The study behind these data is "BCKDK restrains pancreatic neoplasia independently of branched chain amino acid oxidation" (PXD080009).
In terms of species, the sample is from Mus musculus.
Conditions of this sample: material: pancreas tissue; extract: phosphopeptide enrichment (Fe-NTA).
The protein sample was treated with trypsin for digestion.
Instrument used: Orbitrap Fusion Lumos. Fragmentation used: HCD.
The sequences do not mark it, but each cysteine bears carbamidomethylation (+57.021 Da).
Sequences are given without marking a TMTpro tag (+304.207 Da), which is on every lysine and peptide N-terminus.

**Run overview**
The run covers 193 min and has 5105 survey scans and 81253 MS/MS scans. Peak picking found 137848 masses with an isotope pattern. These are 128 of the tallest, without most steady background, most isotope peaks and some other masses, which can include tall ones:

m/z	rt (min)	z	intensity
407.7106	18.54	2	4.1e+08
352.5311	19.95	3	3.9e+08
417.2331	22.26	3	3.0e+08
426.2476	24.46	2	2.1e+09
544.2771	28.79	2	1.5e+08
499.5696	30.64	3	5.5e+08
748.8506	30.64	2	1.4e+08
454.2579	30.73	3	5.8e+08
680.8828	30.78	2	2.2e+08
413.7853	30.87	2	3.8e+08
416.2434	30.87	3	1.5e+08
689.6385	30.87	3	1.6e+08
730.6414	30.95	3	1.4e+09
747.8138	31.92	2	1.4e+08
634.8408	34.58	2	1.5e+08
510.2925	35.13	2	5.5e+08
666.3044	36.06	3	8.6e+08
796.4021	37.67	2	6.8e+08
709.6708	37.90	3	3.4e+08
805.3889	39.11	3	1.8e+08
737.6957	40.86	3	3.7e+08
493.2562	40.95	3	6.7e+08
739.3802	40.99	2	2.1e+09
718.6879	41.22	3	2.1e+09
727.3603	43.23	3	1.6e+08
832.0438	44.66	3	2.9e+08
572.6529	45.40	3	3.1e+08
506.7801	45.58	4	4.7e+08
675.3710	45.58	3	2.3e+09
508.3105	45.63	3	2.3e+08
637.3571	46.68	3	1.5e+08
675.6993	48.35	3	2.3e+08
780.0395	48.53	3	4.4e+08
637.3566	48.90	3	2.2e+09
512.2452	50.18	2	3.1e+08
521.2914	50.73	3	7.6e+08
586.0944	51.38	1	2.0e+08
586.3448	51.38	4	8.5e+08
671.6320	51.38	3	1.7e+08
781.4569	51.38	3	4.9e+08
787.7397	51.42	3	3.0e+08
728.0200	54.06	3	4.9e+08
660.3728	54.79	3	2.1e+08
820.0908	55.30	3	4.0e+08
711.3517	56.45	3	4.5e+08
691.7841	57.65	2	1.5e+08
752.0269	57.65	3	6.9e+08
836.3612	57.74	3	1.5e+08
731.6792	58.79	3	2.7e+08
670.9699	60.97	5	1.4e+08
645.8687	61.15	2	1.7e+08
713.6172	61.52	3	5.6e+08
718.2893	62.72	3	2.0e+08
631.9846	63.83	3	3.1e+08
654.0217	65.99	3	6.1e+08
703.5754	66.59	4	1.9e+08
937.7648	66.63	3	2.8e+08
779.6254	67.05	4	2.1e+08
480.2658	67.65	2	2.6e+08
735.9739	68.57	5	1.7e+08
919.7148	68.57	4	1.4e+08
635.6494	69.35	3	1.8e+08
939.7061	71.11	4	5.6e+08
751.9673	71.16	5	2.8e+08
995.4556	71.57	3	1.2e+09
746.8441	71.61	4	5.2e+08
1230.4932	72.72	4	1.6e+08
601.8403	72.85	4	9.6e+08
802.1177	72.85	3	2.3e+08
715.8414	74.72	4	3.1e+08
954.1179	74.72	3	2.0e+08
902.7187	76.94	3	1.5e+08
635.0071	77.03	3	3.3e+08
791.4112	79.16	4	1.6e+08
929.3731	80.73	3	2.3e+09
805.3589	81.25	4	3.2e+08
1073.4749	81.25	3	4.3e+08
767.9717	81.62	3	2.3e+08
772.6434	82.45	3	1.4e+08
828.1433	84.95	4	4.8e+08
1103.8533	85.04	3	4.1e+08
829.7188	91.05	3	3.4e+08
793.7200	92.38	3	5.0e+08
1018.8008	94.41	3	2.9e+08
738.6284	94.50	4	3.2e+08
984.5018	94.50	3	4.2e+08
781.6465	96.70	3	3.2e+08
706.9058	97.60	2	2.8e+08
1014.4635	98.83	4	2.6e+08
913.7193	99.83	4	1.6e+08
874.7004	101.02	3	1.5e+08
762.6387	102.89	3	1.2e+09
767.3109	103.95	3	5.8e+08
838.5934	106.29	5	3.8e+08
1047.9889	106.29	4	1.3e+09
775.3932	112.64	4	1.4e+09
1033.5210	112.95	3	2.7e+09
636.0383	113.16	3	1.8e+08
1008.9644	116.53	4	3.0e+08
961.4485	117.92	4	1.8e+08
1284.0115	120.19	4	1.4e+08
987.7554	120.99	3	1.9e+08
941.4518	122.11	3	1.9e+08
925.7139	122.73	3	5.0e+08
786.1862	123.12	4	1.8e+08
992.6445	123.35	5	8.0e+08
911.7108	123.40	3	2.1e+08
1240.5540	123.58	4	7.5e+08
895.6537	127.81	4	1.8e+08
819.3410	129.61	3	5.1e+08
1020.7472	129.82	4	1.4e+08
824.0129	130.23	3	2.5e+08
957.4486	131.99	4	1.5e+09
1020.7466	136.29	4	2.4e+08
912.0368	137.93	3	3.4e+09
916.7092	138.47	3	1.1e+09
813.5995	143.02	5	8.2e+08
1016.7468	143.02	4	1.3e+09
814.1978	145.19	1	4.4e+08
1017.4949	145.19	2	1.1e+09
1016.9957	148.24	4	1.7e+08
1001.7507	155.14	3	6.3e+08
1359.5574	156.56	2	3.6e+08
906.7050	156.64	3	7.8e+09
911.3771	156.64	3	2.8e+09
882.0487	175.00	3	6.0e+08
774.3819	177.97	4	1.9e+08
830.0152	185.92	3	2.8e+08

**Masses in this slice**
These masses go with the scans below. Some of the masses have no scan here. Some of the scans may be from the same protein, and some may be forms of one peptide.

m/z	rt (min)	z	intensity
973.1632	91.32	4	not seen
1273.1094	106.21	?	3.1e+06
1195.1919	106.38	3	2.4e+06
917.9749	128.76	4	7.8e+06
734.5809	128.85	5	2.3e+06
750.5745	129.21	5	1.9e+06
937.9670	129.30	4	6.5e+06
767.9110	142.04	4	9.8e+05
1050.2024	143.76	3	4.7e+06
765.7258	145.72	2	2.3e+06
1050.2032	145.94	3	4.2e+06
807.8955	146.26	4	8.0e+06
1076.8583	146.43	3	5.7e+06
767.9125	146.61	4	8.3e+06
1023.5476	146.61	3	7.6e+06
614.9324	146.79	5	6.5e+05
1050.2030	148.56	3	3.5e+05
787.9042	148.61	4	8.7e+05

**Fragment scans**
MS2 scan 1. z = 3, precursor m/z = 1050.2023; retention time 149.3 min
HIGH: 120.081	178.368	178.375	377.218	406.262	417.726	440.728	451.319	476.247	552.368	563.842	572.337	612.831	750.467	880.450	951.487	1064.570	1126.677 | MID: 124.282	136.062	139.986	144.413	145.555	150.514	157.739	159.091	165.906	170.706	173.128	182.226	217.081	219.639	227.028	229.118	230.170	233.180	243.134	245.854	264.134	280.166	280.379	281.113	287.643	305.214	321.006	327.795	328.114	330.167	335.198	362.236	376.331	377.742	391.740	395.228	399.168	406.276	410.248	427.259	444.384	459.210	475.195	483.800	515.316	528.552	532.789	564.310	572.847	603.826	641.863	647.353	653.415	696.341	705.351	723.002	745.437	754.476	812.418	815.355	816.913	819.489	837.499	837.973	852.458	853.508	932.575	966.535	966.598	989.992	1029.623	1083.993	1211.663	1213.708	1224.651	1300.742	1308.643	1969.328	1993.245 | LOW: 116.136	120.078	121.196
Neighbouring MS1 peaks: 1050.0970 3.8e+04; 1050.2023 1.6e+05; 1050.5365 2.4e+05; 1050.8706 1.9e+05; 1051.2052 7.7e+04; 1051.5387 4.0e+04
Best match: TPS[Phospho]PLALEDTVELSSPPLS[Phospho]PTTK
Confidence: confident
Source protein: Lymphocyte-specific protein 1 (Lsp1, P19973)
Matched peaks: 750.467 y4, 563.842 y8-98^2, 406.262 b1, 612.831 y8^2, 1126.677 y8-98, 951.487 b6, 451.319 y1, 572.337 b3-98, 880.450 b5, 552.368 y2, 1064.570 b7, 853.508 b6-98, 410.248 y5-98^2, 819.489 y5-98, 1029.623 y7-98, 966.598 b7-98, 653.415 y3, 1224.651 y8, 564.310 y7^2, 305.214 tag ion, 475.195 PS[Phospho]PL internal, 1213.708 y9-98, 932.575 y6-98, 1300.742 y10-98, 330.167 TVE internal, 603.826 y8-18^2, 217.081 DT internal, 812.418 y12-17^2, 459.210 LEDT internal, 395.228 SPPL internal, 1308.643 b9, 852.458 a5, 243.134 LE internal, 229.118 VE internal, 515.316 y7-98^2

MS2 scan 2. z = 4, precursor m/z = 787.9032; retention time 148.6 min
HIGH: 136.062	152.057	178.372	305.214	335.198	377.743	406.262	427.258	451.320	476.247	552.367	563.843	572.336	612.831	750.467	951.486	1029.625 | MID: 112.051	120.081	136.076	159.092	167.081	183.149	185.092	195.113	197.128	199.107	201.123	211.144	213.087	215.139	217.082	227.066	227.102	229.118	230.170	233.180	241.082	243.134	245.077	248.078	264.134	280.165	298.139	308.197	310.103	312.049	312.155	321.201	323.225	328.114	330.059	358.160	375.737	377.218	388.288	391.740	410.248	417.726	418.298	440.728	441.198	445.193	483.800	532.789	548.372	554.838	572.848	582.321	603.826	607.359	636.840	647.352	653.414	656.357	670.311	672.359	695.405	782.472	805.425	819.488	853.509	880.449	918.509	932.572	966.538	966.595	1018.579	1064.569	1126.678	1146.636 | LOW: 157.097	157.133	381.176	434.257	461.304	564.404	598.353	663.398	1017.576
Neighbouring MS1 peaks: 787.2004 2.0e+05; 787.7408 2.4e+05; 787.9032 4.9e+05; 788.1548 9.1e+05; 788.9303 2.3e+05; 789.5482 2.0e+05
Same neutral mass as scan 1, in a different charge state. Recurring here: scan 1's b5, b6, b7, y1, y2, y3, y4 and y8^2.
Best match: TPS[Phospho]PLALEDTVELSSPPLS[Phospho]PTTK
Confidence: confident
Source protein: Lymphocyte-specific protein 1 (Lsp1, P19973)
Matched peaks: 563.843 y8-98^2, 406.262 b1, 451.320 y1, 750.467 y4, 612.831 y8^2, 951.486 b6, 572.336 b3-98, 552.367 y2, 305.214 tag ion, 1029.625 y7-98, 410.248 y5-98^2, 853.509 b6-98, 1126.678 y8-98, 880.449 b5, 819.488 y5-98, 1064.569 b7, 782.472 b5-98, 607.359 y9-98^2, 603.826 y8-18^2, 653.414 y3, 932.572 y6-98, 358.160 LED internal, 308.197 PPL internal, 375.737 y4^2, 445.193 EDTV internal, 966.595 b7-98, 670.311 b3

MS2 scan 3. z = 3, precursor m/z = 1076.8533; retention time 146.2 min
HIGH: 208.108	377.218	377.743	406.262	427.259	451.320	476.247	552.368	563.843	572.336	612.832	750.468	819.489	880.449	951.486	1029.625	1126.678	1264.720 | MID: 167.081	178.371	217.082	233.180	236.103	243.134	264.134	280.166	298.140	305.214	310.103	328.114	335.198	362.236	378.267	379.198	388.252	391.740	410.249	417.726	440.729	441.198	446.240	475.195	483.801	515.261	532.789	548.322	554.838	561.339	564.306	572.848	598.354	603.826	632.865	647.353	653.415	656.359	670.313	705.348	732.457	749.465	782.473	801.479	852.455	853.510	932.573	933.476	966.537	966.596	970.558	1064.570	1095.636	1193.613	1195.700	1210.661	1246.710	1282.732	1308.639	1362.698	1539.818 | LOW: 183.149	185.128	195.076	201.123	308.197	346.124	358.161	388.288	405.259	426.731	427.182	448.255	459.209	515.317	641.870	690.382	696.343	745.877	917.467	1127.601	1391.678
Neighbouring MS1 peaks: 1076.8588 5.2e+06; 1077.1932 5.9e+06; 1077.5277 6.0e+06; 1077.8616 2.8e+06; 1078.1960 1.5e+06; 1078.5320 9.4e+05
Compared with scan 1, the neutral mass is about 79.95 Da heavier. The peaks in common include scan 1's b7, b9, y1, y2, y3, y4, y7^2 and y8^2.
Best match: TPS[Phospho]PLALEDTVELSS[Phospho]PPLS[Phospho]PTTK
Confidence: fairly confident
Source protein: Lymphocyte-specific protein 1 (Lsp1, P19973)
Matched peaks: 750.468 y4, 406.262 b1, 563.843 y8-98^2, 612.832 y8^2, 572.336 b3-98, 951.486 b6, 819.489 y5-98, 451.320 y1, 1029.625 y7-98, 552.368 y2, 880.449 b5, 1126.678 y8-98, 853.510 b6-98, 1064.570 b7, 410.249 y5-98^2, 782.473 b5-98, 932.573 y6-98, 653.415 y3, 328.114 EDT-18 internal, 966.596 b7-98, 243.134 LE internal, 475.195 PS[Phospho]PL internal, 305.214 tag ion, 378.267 a1, 1193.613 b8, 670.313 b3, 1210.661 b9-98, 732.457 y4-18, 1095.636 b8-98, 603.826 y8-18^2, 933.476 b6-18, 217.082 DT internal, 1539.818 b12-98, 1308.639 b9, 564.306 y7^2, 852.455 a5, 358.161 LED internal, 459.209 LEDT internal, 185.128 LA internal, 346.124 EDT internal, 515.317 y7-98^2, 917.467 y5, 308.197 PPL internal, 201.123 TV internal, 1127.601 y7

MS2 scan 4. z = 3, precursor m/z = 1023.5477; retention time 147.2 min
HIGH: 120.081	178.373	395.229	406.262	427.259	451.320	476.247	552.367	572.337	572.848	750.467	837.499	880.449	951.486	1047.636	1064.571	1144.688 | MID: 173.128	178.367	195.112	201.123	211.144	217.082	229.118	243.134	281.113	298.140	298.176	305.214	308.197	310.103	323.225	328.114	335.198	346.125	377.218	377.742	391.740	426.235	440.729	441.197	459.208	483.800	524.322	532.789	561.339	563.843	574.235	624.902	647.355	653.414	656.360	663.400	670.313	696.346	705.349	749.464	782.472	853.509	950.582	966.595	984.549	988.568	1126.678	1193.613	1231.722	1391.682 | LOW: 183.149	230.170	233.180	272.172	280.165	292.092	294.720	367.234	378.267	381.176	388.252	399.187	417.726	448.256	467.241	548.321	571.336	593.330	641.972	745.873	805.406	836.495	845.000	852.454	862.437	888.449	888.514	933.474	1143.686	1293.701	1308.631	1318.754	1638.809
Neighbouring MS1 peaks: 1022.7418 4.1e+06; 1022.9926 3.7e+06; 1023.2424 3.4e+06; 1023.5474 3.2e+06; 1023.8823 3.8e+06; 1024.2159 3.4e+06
Against scan 2, this peptide measures about 79.96 Da lighter. The peaks in common include scan 2's b3, b5, b6, b7, y1, y2, y3 and y4. Moved by the same mass, divided by the ion's charge: that scan's y8^2 to 572.848.
Best match: TPS[Phospho]PLALEDTVELSSPPLSPTTK
Confidence: confident
Source protein: Lymphocyte-specific protein 1 (Lsp1, P19973)
Matched peaks: 750.467 y4, 1144.688 y8, 572.848 y8^2, 406.262 b1, 951.486 b6, 837.499 y5, 451.320 y1, 572.337 b3-98, 395.229 SPPL internal, 880.449 b5, 1064.571 b7, 552.367 y2, 1047.636 y7, 853.509 b6-98, 782.472 b5-98, 1231.722 y9, 328.114 EDT-18 internal, 966.595 b7-98, 243.134 LE internal, 653.414 y3, 1193.613 b8, 298.176 PLS internal, 950.582 y6, 217.082 DT internal, 524.322 y7^2, 229.118 VE internal, 305.214 tag ion, 195.112 PP internal, 308.197 PPL internal, 201.123 TV internal, 1391.682 b10-18, 1126.678 y8-18, 173.128 TV-28 internal, 563.843 y8-18^2, 670.313 b3, 459.208 LEDT internal, 211.144 PL internal, 346.125 EDT internal, 280.165 PLS-18 internal, 1318.754 y10, 862.437 b5-18, 183.149 PL-28 internal, 593.330 PPLSPT internal, 933.474 b6-18, 852.454 a5, 378.267 a1, 1308.631 b9

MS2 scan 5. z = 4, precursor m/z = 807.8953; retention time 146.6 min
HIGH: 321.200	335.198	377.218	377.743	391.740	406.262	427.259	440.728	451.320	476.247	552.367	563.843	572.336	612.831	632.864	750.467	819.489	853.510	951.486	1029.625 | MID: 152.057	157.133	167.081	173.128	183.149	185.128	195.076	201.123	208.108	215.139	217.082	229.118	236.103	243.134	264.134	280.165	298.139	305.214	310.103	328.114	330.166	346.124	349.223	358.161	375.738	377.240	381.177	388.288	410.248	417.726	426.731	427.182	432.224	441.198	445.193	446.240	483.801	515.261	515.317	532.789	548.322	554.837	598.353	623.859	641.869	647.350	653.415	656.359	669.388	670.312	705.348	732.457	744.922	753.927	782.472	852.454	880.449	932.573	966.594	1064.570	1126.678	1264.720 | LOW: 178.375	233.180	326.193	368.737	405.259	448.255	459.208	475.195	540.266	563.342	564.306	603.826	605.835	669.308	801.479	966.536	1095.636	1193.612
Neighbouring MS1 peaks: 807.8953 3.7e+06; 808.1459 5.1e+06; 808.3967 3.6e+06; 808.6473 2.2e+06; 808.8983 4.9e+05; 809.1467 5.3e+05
The same neutral mass as scan 3, at another charge and at about the same time. The peaks in common include scan 3's b7, b8, y1, y2, y3, y4, y7^2 and y8^2.
Best match: TPS[Phospho]PLALEDTVELSS[Phospho]PPLS[Phospho]PTTK
Confidence: fairly confident
Source protein: Lymphocyte-specific protein 1 (Lsp1, P19973)
Matched peaks: 406.262 b1, 750.467 y4, 563.843 y8-98^2, 572.336 b3-98, 612.831 y8^2, 451.320 y1, 552.367 y2, 951.486 b6, 853.510 b6-98, 1029.625 y7-98, 819.489 y5-98, 880.449 b5, 653.415 y3, 410.248 y5-98^2, 782.472 b5-98, 932.573 y6-98, 243.134 LE internal, 328.114 EDT-18 internal, 1126.678 y8-98, 1064.570 b7, 217.082 DT internal, 670.312 b3, 215.139 LE-28 internal, 305.214 tag ion, 229.118 VE internal, 375.738 y4^2, 358.161 LED internal, 445.193 EDTV internal, 966.594 b7-98, 201.123 TV internal, 515.317 y7-98^2, 185.128 LA internal, 346.124 EDT internal, 330.166 TVE internal, 852.454 a5, 669.388 b4-98, 732.457 y4-18, 157.133 LA-28 internal, 173.128 TV-28 internal, 459.208 LEDT internal, 603.826 y8-18^2, 475.195 PS[Phospho]PL internal, 1193.612 b8, 1095.636 b8-98, 564.306 y7^2

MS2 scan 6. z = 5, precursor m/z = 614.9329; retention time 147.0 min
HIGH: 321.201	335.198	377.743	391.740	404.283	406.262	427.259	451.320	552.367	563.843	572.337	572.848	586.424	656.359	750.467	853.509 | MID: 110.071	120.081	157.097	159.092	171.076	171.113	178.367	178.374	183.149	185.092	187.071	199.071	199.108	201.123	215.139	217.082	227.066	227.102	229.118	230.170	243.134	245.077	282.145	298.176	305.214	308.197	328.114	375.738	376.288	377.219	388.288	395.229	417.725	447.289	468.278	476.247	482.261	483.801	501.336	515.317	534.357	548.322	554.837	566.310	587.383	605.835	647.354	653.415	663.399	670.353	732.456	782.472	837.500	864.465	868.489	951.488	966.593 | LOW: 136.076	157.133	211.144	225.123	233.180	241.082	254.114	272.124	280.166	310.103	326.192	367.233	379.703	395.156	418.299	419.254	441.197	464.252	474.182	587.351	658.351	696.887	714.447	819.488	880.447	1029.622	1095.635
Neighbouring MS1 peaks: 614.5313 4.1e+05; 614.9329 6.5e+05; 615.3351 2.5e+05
Best match: TPS[Phospho]PLALEDTVELSSPPLSPTTK via the M+2 peak
Confidence: confident
Source protein: Lymphocyte-specific protein 1 (Lsp1, P19973)
Matched peaks: 572.848 y8^2, 451.320 y1, 406.262 b1, 552.367 y2, 750.467 y4, 572.337 b3-98, 563.843 y8-18^2, 853.509 b6-98, 395.229 SPPL internal, 375.738 y4^2, 305.214 tag ion, 653.415 y3, 782.472 b5-98, 732.456 y4-18, 298.176 PLS internal, 308.197 PPL internal, 966.593 b7-98, 837.500 y5, 534.357 y2-18, 515.317 y7-18^2, 282.145 SPP internal, 951.488 b6, 272.124 SSP internal, 419.254 y5^2, 1029.622 y7-18, 819.488 y5-18, 254.114 SSP-18 internal, 880.447 b5, 1095.635 b8-98, 280.166 PLS-18 internal

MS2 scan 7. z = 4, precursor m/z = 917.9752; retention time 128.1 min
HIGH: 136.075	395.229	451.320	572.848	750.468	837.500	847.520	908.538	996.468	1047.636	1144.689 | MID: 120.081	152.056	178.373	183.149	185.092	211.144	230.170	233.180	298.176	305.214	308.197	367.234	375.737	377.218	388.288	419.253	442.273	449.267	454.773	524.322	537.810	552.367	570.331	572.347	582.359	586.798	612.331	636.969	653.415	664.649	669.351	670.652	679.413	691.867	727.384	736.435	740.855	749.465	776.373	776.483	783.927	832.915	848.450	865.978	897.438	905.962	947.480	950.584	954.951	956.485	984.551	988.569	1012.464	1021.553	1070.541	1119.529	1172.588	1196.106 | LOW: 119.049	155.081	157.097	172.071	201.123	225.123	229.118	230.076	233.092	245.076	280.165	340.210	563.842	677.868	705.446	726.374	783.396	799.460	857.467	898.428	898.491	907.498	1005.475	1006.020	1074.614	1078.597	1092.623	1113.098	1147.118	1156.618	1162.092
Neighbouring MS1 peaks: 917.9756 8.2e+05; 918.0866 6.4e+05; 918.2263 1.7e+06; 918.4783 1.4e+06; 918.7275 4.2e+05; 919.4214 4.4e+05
Against scan 5, the neutral mass is about 440.32 Da heavier. Recurring here: that scan's y1, y2, y3, y4 and y4^2.
Best match: HQVRT[Phospho]PS[Phospho]PLALEDTVELSSPPLSPTTK
Confidence: confident
Source protein: Lymphocyte-specific protein 1 (Lsp1, P19973)
Matched peaks: 572.848 y8^2, 750.468 y4, 451.320 y1, 1144.689 y8, 908.538 b5-98, 837.500 y5, 996.468 b14-18^2, 395.229 SPPL internal, 1047.636 y7, 776.373 b10^2, 552.367 y2, 586.798 b7-98^2, 1070.541 b16-98^2, 832.915 b11^2, 727.384 b10-98^2, 653.415 y3, 454.773 b5-98^2, 897.438 b12^2, 1172.588 b7-98, 905.962 b13-98^2, 740.855 b9^2, 308.197 PPL internal, 670.652 b14^3, 305.214 tag ion, 783.927 b11-98^2, 848.450 b12-98^2, 298.176 PLS internal, 954.951 b13^2, 442.273 b1, 375.737 y4^2, 1119.529 b16^2, 691.867 b9-98^2, 183.149 PL-28 internal, 956.485 b14-98^2, 950.584 y6, 524.322 y7^2, 185.092 SP internal, 570.331 b2, 636.969 b13^3, 211.144 PL internal, 419.253 y5^2, 157.097 SP-28 internal, 201.123 TV internal, 563.842 y8-18^2, 1006.020 b15-98^2, 280.165 PLS-18 internal, 229.118 VE internal, 1005.475 b14^2, 245.076 ED internal

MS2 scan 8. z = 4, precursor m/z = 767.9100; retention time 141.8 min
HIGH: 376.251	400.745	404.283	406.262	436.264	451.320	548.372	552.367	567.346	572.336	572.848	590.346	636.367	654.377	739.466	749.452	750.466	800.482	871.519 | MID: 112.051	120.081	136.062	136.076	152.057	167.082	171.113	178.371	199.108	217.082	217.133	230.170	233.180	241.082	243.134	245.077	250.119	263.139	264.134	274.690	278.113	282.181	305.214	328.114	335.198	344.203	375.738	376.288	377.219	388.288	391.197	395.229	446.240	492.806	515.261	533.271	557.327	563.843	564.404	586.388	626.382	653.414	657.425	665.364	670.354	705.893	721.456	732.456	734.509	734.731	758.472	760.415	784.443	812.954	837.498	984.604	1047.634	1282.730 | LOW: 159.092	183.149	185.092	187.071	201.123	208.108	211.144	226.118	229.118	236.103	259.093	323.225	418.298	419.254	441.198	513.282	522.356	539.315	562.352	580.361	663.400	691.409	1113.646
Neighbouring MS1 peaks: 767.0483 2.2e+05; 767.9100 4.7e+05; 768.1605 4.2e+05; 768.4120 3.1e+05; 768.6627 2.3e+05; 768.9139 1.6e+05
The same neutral mass as scan 4, in a different charge state, but 5 min earlier. A modification may sit on another residue here, which would move the fragments between the two sites. The peaks in common include that scan's b1, y1, y2, y3, y4, y5, y7 and y8^2.
Best match: TPSPLALEDTVELSS[Phospho]PPLSPTTK
Confidence: tentative
Lower-ranked matches: TPSPLALEDTVELS[Phospho]SPPLSPTTK - doubtful; TPSPLALEDT[Phospho]VELSSPPLSPTTK - doubtful
Too few site-determining ions to place the modification firmly.
Source protein: Lymphocyte-specific protein 1 (Lsp1, P19973)
Matched peaks for the leading candidate: 451.320 y1, 750.466 y4, 871.519 b6, 590.346 b3, 572.848 y8^2, 552.367 y2, 406.262 b1, 800.482 b5, 572.336 b3-18, 305.214 tag ion, 837.498 y5, 653.414 y3, 375.738 y4^2, 984.604 b7, 395.229 PSPL internal, 563.843 y8-18^2, 732.456 y4-18, 1047.634 y7, 282.181 PLA internal, 1113.646 b8, 419.254 y5^2, 562.352 a3

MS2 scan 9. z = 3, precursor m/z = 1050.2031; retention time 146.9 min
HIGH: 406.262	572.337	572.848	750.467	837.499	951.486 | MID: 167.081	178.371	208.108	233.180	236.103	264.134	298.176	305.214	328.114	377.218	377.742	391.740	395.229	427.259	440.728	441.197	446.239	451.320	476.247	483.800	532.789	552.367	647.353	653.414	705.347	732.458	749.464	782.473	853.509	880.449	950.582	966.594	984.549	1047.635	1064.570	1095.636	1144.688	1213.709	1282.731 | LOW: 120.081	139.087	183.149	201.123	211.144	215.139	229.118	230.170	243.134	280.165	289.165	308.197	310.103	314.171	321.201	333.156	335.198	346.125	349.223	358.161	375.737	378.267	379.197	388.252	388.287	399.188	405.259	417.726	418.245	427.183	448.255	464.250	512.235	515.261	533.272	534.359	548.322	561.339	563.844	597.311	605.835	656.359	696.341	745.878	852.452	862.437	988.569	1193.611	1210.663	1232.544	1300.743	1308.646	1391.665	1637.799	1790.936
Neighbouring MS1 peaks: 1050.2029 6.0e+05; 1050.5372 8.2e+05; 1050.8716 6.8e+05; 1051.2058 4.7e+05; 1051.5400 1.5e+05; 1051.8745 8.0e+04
The same precursor as scan 1, but 2 min earlier. A modification may sit on another residue here, which would move the fragments between the two sites. The peaks in common include scan 1's b5, b6, b7, b9, y1, y2, y3 and y4.
Best match: TPS[Phospho]PLALEDTVELSS[Phospho]PPLSPTTK
Confidence: tentative
Lower-ranked matches: TPS[Phospho]PLALEDTVELS[Phospho]SPPLSPTTK - doubtful
Too few site-determining ions to place the modification firmly.
Source protein: Lymphocyte-specific protein 1 (Lsp1, P19973)
Matched peaks for the leading candidate: 750.467 y4, 572.848 y8^2, 406.262 b1, 837.499 y5, 572.337 b3-98, 951.486 b6, 451.320 y1, 1047.635 y7, 1144.688 y8, 552.367 y2, 880.449 b5, 853.509 b6-98, 395.229 PPLS internal, 782.473 b5-98, 653.414 y3, 1064.570 b7, 950.582 y6, 732.458 y4-18, 328.114 EDT-18 internal, 966.594 b7-98, 298.176 PLS internal, 305.214 tag ion, 1095.636 b8-98, 1213.709 y9-98, 1193.611 b8, 308.197 PPL internal, 375.737 y4^2, 1210.663 b9-98, 243.134 LE internal, 183.149 PL-28 internal, 215.139 LE-28 internal, 314.171 ALE internal, 358.161 LED internal, 862.437 b5-18, 563.844 y8-18^2, 852.452 a5, 1300.743 y10-98, 346.125 EDT internal, 1637.799 b12, 1391.665 b10-18, 229.118 VE internal, 1308.646 b9, 211.144 PL internal, 280.165 PLS-18 internal, 201.123 TV internal, 378.267 a1, 534.359 y2-18

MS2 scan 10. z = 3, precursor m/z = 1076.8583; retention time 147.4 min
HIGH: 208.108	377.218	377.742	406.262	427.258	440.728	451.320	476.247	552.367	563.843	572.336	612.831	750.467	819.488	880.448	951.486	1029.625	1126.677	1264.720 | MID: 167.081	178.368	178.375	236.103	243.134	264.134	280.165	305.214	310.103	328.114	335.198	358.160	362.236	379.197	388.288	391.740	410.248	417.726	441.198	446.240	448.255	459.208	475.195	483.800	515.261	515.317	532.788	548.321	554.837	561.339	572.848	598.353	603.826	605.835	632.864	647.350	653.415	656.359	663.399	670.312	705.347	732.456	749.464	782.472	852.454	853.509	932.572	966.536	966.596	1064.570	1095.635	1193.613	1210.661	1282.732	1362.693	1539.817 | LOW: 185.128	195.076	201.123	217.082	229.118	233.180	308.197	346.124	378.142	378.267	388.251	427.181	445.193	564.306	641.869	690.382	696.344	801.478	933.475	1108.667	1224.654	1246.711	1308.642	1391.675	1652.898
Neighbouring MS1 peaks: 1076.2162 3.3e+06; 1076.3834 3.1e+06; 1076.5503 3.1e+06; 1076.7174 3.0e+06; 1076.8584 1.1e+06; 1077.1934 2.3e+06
The same neutral mass as scan 5, in a different charge state. The peaks in common include scan 5's b7, b8, y1, y2, y3, y4, y7^2 and y8^2.
Best match: TPS[Phospho]PLALEDTVELSS[Phospho]PPLS[Phospho]PTTK
Confidence: fairly confident
Lower-ranked matches: TPS[Phospho]PLALEDTVELS[Phospho]SPPLS[Phospho]PTTK - doubtful
Too few site-determining ions to place the modification firmly.
Source protein: Lymphocyte-specific protein 1 (Lsp1, P19973)
Matched peaks for the leading candidate: 750.467 y4, 406.262 b1, 563.843 y8-98^2, 612.831 y8^2, 572.336 b3-98, 951.486 b6, 451.320 y1, 819.488 y5-98, 552.367 y2, 1029.625 y7-98, 1126.677 y8-98, 880.448 b5, 853.509 b6-98, 932.572 y6-98, 1064.570 b7, 782.472 b5-98, 410.248 y5-98^2, 328.114 EDT-18 internal, 653.415 y3, 966.596 b7-98, 243.134 LE internal, 475.195 PS[Phospho]PL internal, 515.317 y7-98^2, 1193.613 b8, 1539.817 b12-98, 305.214 tag ion, 358.160 LED internal, 1095.635 b8-98, 1210.661 b9-98, 670.312 b3, 603.826 y8-18^2, 732.456 y4-18, 852.454 a5, 459.208 LEDT internal, 1224.654 y8, 378.267 a1, 229.118 VE internal, 185.128 LA internal, 346.124 EDT internal, 1308.642 b9, 378.142 S[Phospho]PL internal, 308.197 PPL internal, 933.475 b6-18, 564.306 y7^2, 201.123 TV internal, 1652.898 b13-98, 445.193 EDTV internal, 217.082 DT internal

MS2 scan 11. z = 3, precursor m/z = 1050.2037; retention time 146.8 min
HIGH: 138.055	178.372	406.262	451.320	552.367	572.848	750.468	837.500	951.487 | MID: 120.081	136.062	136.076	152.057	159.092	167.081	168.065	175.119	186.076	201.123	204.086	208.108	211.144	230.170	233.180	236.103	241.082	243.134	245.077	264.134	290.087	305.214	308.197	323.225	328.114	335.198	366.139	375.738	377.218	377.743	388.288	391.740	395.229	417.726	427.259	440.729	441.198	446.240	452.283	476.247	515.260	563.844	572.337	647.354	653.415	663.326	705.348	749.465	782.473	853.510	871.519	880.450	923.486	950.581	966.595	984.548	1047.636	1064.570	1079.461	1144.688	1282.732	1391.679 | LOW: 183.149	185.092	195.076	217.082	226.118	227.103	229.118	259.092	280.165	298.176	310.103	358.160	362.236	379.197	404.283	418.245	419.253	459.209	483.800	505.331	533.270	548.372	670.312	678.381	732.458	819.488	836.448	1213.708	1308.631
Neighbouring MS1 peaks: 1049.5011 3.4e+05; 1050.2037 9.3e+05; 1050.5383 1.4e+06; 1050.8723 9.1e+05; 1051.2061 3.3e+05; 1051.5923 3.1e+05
The same precursor as scan 1, but 2 min earlier. A modification may sit on another residue here, which would move the fragments between the two sites. Recurring here: scan 1's b5, b6, b7, b9, y1, y2, y3 and y4.
Best match: TPS[Phospho]PLALEDTVELSS[Phospho]PPLSPTTK
Confidence: leaning
Lower-ranked matches: TPS[Phospho]PLALEDTVELS[Phospho]SPPLSPTTK - doubtful; TPS[Phospho]PLALEDT[Phospho]VELSSPPLSPTTK - doubtful
Too few site-determining ions to place the modification firmly.
Source protein: Lymphocyte-specific protein 1 (Lsp1, P19973)
Matched peaks for the leading candidate: 750.468 y4, 406.262 b1, 572.848 y8^2, 451.320 y1, 837.500 y5, 951.487 b6, 552.367 y2, 305.214 tag ion, 572.337 b3-98, 1144.688 y8, 1047.636 y7, 880.450 b5, 395.229 PPLS internal, 853.510 b6-98, 167.081 SP-18 internal, 1064.570 b7, 653.415 y3, 243.134 LE internal, 782.473 b5-98, 966.595 b7-98, 201.123 TV internal, 950.581 y6, 1391.679 b10-18, 308.197 PPL internal, 375.738 y4^2, 211.144 PL internal, 563.844 y8-18^2, 923.486 a6, 245.077 ED internal, 1213.708 y9-98, 217.082 DT internal, 183.149 PL-28 internal, 229.118 VE internal, 358.160 LED internal, 298.176 PLS internal, 732.458 y4-18, 670.312 b3, 419.253 y5^2, 280.165 PLS-18 internal, 459.209 LEDT internal, 819.488 y5-18, 1308.631 b9, 185.092 SP internal

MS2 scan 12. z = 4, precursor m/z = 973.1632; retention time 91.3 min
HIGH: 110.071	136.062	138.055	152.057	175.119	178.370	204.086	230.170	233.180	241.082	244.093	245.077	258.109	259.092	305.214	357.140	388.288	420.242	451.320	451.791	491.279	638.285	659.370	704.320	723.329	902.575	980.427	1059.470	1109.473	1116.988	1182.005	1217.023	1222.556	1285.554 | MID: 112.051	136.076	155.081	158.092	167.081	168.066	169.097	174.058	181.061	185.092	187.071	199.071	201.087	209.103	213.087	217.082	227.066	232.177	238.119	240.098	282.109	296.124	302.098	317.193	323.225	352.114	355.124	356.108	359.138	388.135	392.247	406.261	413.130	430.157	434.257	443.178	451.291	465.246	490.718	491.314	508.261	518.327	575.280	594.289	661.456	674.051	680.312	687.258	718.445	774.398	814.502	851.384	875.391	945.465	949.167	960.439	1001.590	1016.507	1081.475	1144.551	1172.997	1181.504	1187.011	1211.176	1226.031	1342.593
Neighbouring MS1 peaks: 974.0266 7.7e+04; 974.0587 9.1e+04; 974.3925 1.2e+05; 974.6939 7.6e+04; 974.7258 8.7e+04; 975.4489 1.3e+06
Best match: CEEQEELHAEDS[Phospho]EGLTTQWREEDEEEAAR
Confidence: confident
Source protein: Lymphocyte-specific protein 1 (Lsp1, P19973)
Matched peaks: 1109.473 b6, 110.071 imm H, 305.214 tag ion, 175.119 y1, 1222.556 b7, 704.320 y6, 1217.023 y21-98^2, 1059.470 y18-98^2, 723.329 b3, 1116.988 y19-98^2, 1285.554 y22-98^2, 1182.005 y20-98^2 M+1, 980.427 b5, 594.289 b2, 960.439 y16^2, 875.391 y14^2, 317.193 y3, 465.246 b1, 680.312 b8^2, 851.384 b4, 1181.504 y20-98^2, 1342.593 b8-17, 1081.475 a6, 388.135 EEE internal, 575.280 y5, 158.092 y1-17

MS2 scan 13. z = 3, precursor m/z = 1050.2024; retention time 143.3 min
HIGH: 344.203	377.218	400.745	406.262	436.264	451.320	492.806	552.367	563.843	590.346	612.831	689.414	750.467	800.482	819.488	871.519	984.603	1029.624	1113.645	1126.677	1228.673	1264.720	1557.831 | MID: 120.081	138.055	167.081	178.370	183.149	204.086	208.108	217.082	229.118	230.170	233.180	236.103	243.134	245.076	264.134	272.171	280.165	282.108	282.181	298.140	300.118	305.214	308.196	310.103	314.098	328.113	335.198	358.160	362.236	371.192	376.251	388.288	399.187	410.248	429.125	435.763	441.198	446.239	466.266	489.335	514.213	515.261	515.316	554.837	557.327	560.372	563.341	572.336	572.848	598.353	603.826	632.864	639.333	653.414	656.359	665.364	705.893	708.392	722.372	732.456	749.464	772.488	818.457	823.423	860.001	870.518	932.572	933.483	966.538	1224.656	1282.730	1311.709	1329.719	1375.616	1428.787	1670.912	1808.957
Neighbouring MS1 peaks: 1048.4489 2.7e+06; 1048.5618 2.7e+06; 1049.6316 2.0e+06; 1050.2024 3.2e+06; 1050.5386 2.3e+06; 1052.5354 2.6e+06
The same precursor as scan 1, but 6 min earlier. A modification may sit on another residue here, which would move the fragments between the two sites. Shared peaks include scan 1's b1, y1, y2, y3, y4, y8 and y8^2.
Best match: TPSPLALEDTVELSS[Phospho]PPLS[Phospho]PTTK
Confidence: leaning
Lower-ranked matches: TPSPLALEDTVELS[Phospho]SPPLS[Phospho]PTTK - doubtful
Too few site-determining ions to place the modification firmly.
Source protein: Lymphocyte-specific protein 1 (Lsp1, P19973)
Matched peaks for the leading candidate: 750.467 y4, 871.519 b6, 563.843 y8-98^2, 612.831 y8^2, 406.262 b1, 800.482 b5, 451.320 y1, 590.346 b3, 984.603 b7, 1029.624 y7-98, 819.488 y5-98, 1126.677 y8-98, 1228.673 b9, 552.367 y2, 1557.831 b12, 1113.645 b8, 305.214 tag ion, 1329.719 b10, 932.572 y6-98, 572.336 b3-18, 410.248 y5-98^2, 243.134 LE internal, 653.414 y3, 1311.709 b10-18, 245.076 ED internal, 1428.787 b11, 282.181 PLA internal, 515.316 y7-98^2, 732.456 y4-18, 1670.912 b13, 217.082 DT internal, 358.160 LED internal, 603.826 y8-18^2, 1224.656 y8, 229.118 VE internal, 639.333 PLALED internal, 772.488 a5, 466.266 PSPLA internal, 308.196 PPL internal

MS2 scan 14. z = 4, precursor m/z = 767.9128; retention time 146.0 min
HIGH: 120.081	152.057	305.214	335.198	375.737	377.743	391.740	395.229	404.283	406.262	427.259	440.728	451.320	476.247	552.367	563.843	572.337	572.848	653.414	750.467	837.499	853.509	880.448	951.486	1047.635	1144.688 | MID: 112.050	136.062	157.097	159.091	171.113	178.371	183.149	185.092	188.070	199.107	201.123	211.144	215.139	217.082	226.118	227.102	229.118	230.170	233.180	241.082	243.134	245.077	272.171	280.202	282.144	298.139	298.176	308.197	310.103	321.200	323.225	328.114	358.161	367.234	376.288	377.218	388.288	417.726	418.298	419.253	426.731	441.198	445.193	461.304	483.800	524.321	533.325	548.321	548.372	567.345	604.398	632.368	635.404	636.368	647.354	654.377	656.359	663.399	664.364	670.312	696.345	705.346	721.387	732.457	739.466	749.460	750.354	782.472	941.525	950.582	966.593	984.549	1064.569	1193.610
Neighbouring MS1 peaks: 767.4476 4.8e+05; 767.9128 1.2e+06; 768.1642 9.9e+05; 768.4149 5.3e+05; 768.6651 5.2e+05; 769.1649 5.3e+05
The same neutral mass as scan 4, in a different charge state. Shared peaks include scan 4's y3, y4, y5, y6, y7, y7^2, y8 and y8^2.
Best match: TPS[Phospho]PLALEDTVELSSPPLSPTTK
Confidence: confident
Source protein: Lymphocyte-specific protein 1 (Lsp1, P19973)
Matched peaks: 750.467 y4, 572.848 y8^2, 406.262 b1, 451.320 y1, 552.367 y2, 951.486 b6, 572.337 b3-98, 395.229 SPPL internal, 837.499 y5, 653.414 y3, 375.737 y4^2, 853.509 b6-98, 305.214 tag ion, 563.843 y8-18^2, 1144.688 y8, 880.448 b5, 1047.635 y7, 1064.569 b7, 308.197 PPL internal, 243.134 LE internal, 185.092 SP internal, 782.472 b5-98, 183.149 PL-28 internal, 732.457 y4-18, 966.593 b7-98, 211.144 PL internal, 635.404 y3-18, 157.097 SP-28 internal, 358.161 LED internal, 201.123 TV internal, 171.113 PT-28 internal, 298.176 PLS internal, 199.107 PT internal, 217.082 DT internal, 445.193 EDTV internal, 282.144 SPP internal, 670.312 b3, 419.253 y5^2, 245.077 ED internal, 524.321 y7^2, 1193.610 b8, 215.139 LE-28 internal, 950.582 y6, 229.118 VE internal

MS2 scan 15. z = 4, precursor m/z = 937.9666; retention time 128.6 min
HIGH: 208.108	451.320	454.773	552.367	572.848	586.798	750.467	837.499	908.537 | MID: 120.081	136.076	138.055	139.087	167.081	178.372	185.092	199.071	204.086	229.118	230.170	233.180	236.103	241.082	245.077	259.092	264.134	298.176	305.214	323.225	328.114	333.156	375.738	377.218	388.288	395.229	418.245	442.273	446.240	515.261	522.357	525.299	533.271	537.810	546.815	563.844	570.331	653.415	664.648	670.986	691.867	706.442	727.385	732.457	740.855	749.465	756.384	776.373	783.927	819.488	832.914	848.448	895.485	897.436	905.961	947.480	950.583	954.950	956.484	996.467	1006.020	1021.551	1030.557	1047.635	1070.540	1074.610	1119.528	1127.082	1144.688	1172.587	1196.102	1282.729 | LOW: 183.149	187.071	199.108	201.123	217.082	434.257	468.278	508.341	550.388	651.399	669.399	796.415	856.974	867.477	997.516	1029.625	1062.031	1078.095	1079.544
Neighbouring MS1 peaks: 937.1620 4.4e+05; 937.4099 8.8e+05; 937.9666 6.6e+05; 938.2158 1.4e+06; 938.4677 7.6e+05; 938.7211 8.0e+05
Relative to scan 7, the neutral mass is about 79.97 Da heavier. The peaks in common include that scan's y3, y4, y4^2, y5, y6, y7, y8 and y8^2.
Best match: HQVRT[Phospho]PS[Phospho]PLALEDTVELSS[Phospho]PPLSPTTK
Confidence: fairly confident
Lower-ranked matches: HQVRT[Phospho]PS[Phospho]PLALEDTVELS[Phospho]SPPLSPTTK - doubtful
Too few site-determining ions to place the modification firmly.
Source protein: Lymphocyte-specific protein 1 (Lsp1, P19973)
Matched peaks for the leading candidate: 750.467 y4, 451.320 y1, 572.848 y8^2, 837.499 y5, 908.537 b5-98, 586.798 b7-98^2, 552.367 y2, 454.773 b5-98^2, 1047.635 y7, 1070.540 b16-98^2, 776.373 b10^2, 653.415 y3, 305.214 tag ion, 996.467 b14-18^2, 727.385 b10-98^2, 375.738 y4^2, 1127.082 b17-98^2, 1172.587 b7-98, 905.961 b13-98^2, 395.229 PPLS internal, 740.855 b9^2, 442.273 b1, 1119.528 b16^2, 832.914 b11^2, 954.950 b13^2, 245.077 ED internal, 783.927 b11-98^2, 167.081 SP-18 internal, 848.448 b12-98^2, 298.176 PLS internal, 563.844 y8-18^2, 897.436 b12^2, 570.331 b2, 950.583 y6, 1006.020 b15-98^2, 732.457 y4-18, 956.484 b14-98^2, 185.092 SP internal, 691.867 b9-98^2, 819.488 y5-18, 1144.688 y8, 199.071 DT-18 internal, 229.118 VE internal, 217.082 DT internal, 1029.625 y7-18, 199.108 PT internal, 201.123 TV internal, 669.399 b3

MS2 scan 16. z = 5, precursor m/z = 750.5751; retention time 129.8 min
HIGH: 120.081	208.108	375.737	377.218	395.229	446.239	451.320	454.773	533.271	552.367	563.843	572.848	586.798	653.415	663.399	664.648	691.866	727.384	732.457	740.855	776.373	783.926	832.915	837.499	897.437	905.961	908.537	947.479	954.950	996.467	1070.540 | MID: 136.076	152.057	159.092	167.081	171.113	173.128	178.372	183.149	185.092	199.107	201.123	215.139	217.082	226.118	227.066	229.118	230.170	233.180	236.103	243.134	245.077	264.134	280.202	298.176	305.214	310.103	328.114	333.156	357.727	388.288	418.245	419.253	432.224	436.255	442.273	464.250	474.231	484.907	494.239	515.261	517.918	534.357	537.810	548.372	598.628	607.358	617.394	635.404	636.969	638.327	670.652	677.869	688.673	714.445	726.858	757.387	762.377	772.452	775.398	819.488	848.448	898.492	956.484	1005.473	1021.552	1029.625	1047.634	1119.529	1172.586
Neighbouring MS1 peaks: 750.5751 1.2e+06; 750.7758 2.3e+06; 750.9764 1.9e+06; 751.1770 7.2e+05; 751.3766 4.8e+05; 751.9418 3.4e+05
Same neutral mass as scan 15, at another charge. The peaks in common include that scan's b16^2, y1, y2, y3, y4^2, y5, y7 and y8^2.
Best match: HQVRT[Phospho]PS[Phospho]PLALEDTVELSS[Phospho]PPLSPTTK
Confidence: fairly confident
Lower-ranked matches: HQVRT[Phospho]PS[Phospho]PLALEDTVELS[Phospho]SPPLSPTTK - doubtful
Too few site-determining ions to place the modification firmly.
Source protein: Lymphocyte-specific protein 1 (Lsp1, P19973)
Matched peaks for the leading candidate: 552.367 y2, 451.320 y1, 776.373 b10^2, 586.798 b7-98^2, 572.848 y8^2, 653.415 y3, 996.467 b14-18^2, 375.737 y4^2, 832.915 b11^2, 727.384 b10-98^2, 908.537 b5-98, 740.855 b9^2, 454.773 b5-98^2, 732.457 y4-18, 837.499 y5, 563.843 y8-18^2, 783.926 b11-98^2, 954.950 b13^2, 691.866 b9-98^2, 905.961 b13-98^2, 395.229 PPLS internal, 897.437 b12^2, 1070.540 b16-98^2, 848.448 b12-98^2, 305.214 tag ion, 670.652 b14^3, 1119.529 b16^2, 1172.586 b7-98, 171.113 PT-28 internal, 442.273 b1, 1047.634 y7, 517.918 b10^3, 243.134 LE internal, 419.253 y5^2, 229.118 VE internal, 201.123 TV internal, 819.488 y5-18, 217.082 DT internal, 167.081 SP-18 internal, 956.484 b14-98^2, 494.239 b9^3, 199.107 PT internal, 298.176 PLS internal, 534.357 y2-18, 1005.473 b14^2, 215.139 LE-28 internal, 598.628 b12^3, 635.404 y3-18, 185.092 SP internal, 636.969 b13^3, 1029.625 y7-18, 607.358 y9-98^2, 227.066 ED-18 internal, 245.077 ED internal, 173.128 TV-28 internal

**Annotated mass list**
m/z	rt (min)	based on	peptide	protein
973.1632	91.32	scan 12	CEEQEELHAEDS[Phospho]EGLTTQWREEDEEEAAR	Lsp1
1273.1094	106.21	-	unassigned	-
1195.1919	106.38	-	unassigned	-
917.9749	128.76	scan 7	HQVRT[Phospho]PS[Phospho]PLALEDTVELSSPPLSPTTK	Lsp1
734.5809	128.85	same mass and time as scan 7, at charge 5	HQVRT[Phospho]PS[Phospho]PLALEDTVELSSPPLSPTTK	Lsp1
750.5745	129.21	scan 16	HQVRT[Phospho]PS[Phospho]PLALEDTVELSS[Phospho]PPLSPTTK (site uncertain)	Lsp1
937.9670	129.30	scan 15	HQVRT[Phospho]PS[Phospho]PLALEDTVELSS[Phospho]PPLSPTTK (site uncertain)	Lsp1
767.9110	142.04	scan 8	TPSPLALEDTVELSS[Phospho]PPLSPTTK (site uncertain)	Lsp1
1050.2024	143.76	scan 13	TPSPLALEDTVELSS[Phospho]PPLS[Phospho]PTTK (site uncertain)	Lsp1
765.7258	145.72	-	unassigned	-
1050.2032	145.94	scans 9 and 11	TPS[Phospho]PLALEDTVELSS[Phospho]PPLSPTTK (site uncertain)	Lsp1
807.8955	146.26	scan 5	TPS[Phospho]PLALEDTVELSS[Phospho]PPLS[Phospho]PTTK	Lsp1
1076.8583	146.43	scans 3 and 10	TPS[Phospho]PLALEDTVELSS[Phospho]PPLS[Phospho]PTTK	Lsp1
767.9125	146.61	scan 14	TPS[Phospho]PLALEDTVELSSPPLSPTTK	Lsp1
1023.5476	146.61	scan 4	TPS[Phospho]PLALEDTVELSSPPLSPTTK	Lsp1
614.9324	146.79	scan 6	TPS[Phospho]PLALEDTVELSSPPLSPTTK via the M+2 peak	Lsp1
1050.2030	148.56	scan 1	TPS[Phospho]PLALEDTVELSSPPLS[Phospho]PTTK	Lsp1
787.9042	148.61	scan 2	TPS[Phospho]PLALEDTVELSSPPLS[Phospho]PTTK	Lsp1

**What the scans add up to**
- Scans 1, 2, 3, 4, 5, 6, 7, 8, 9, 10, 11, 12, 13, 14, 15 and 16: 3 peptides of Lymphocyte-specific protein 1 (Lsp1, P19973). These scans cover residues 10-38 and 162-188 of its 330 residues.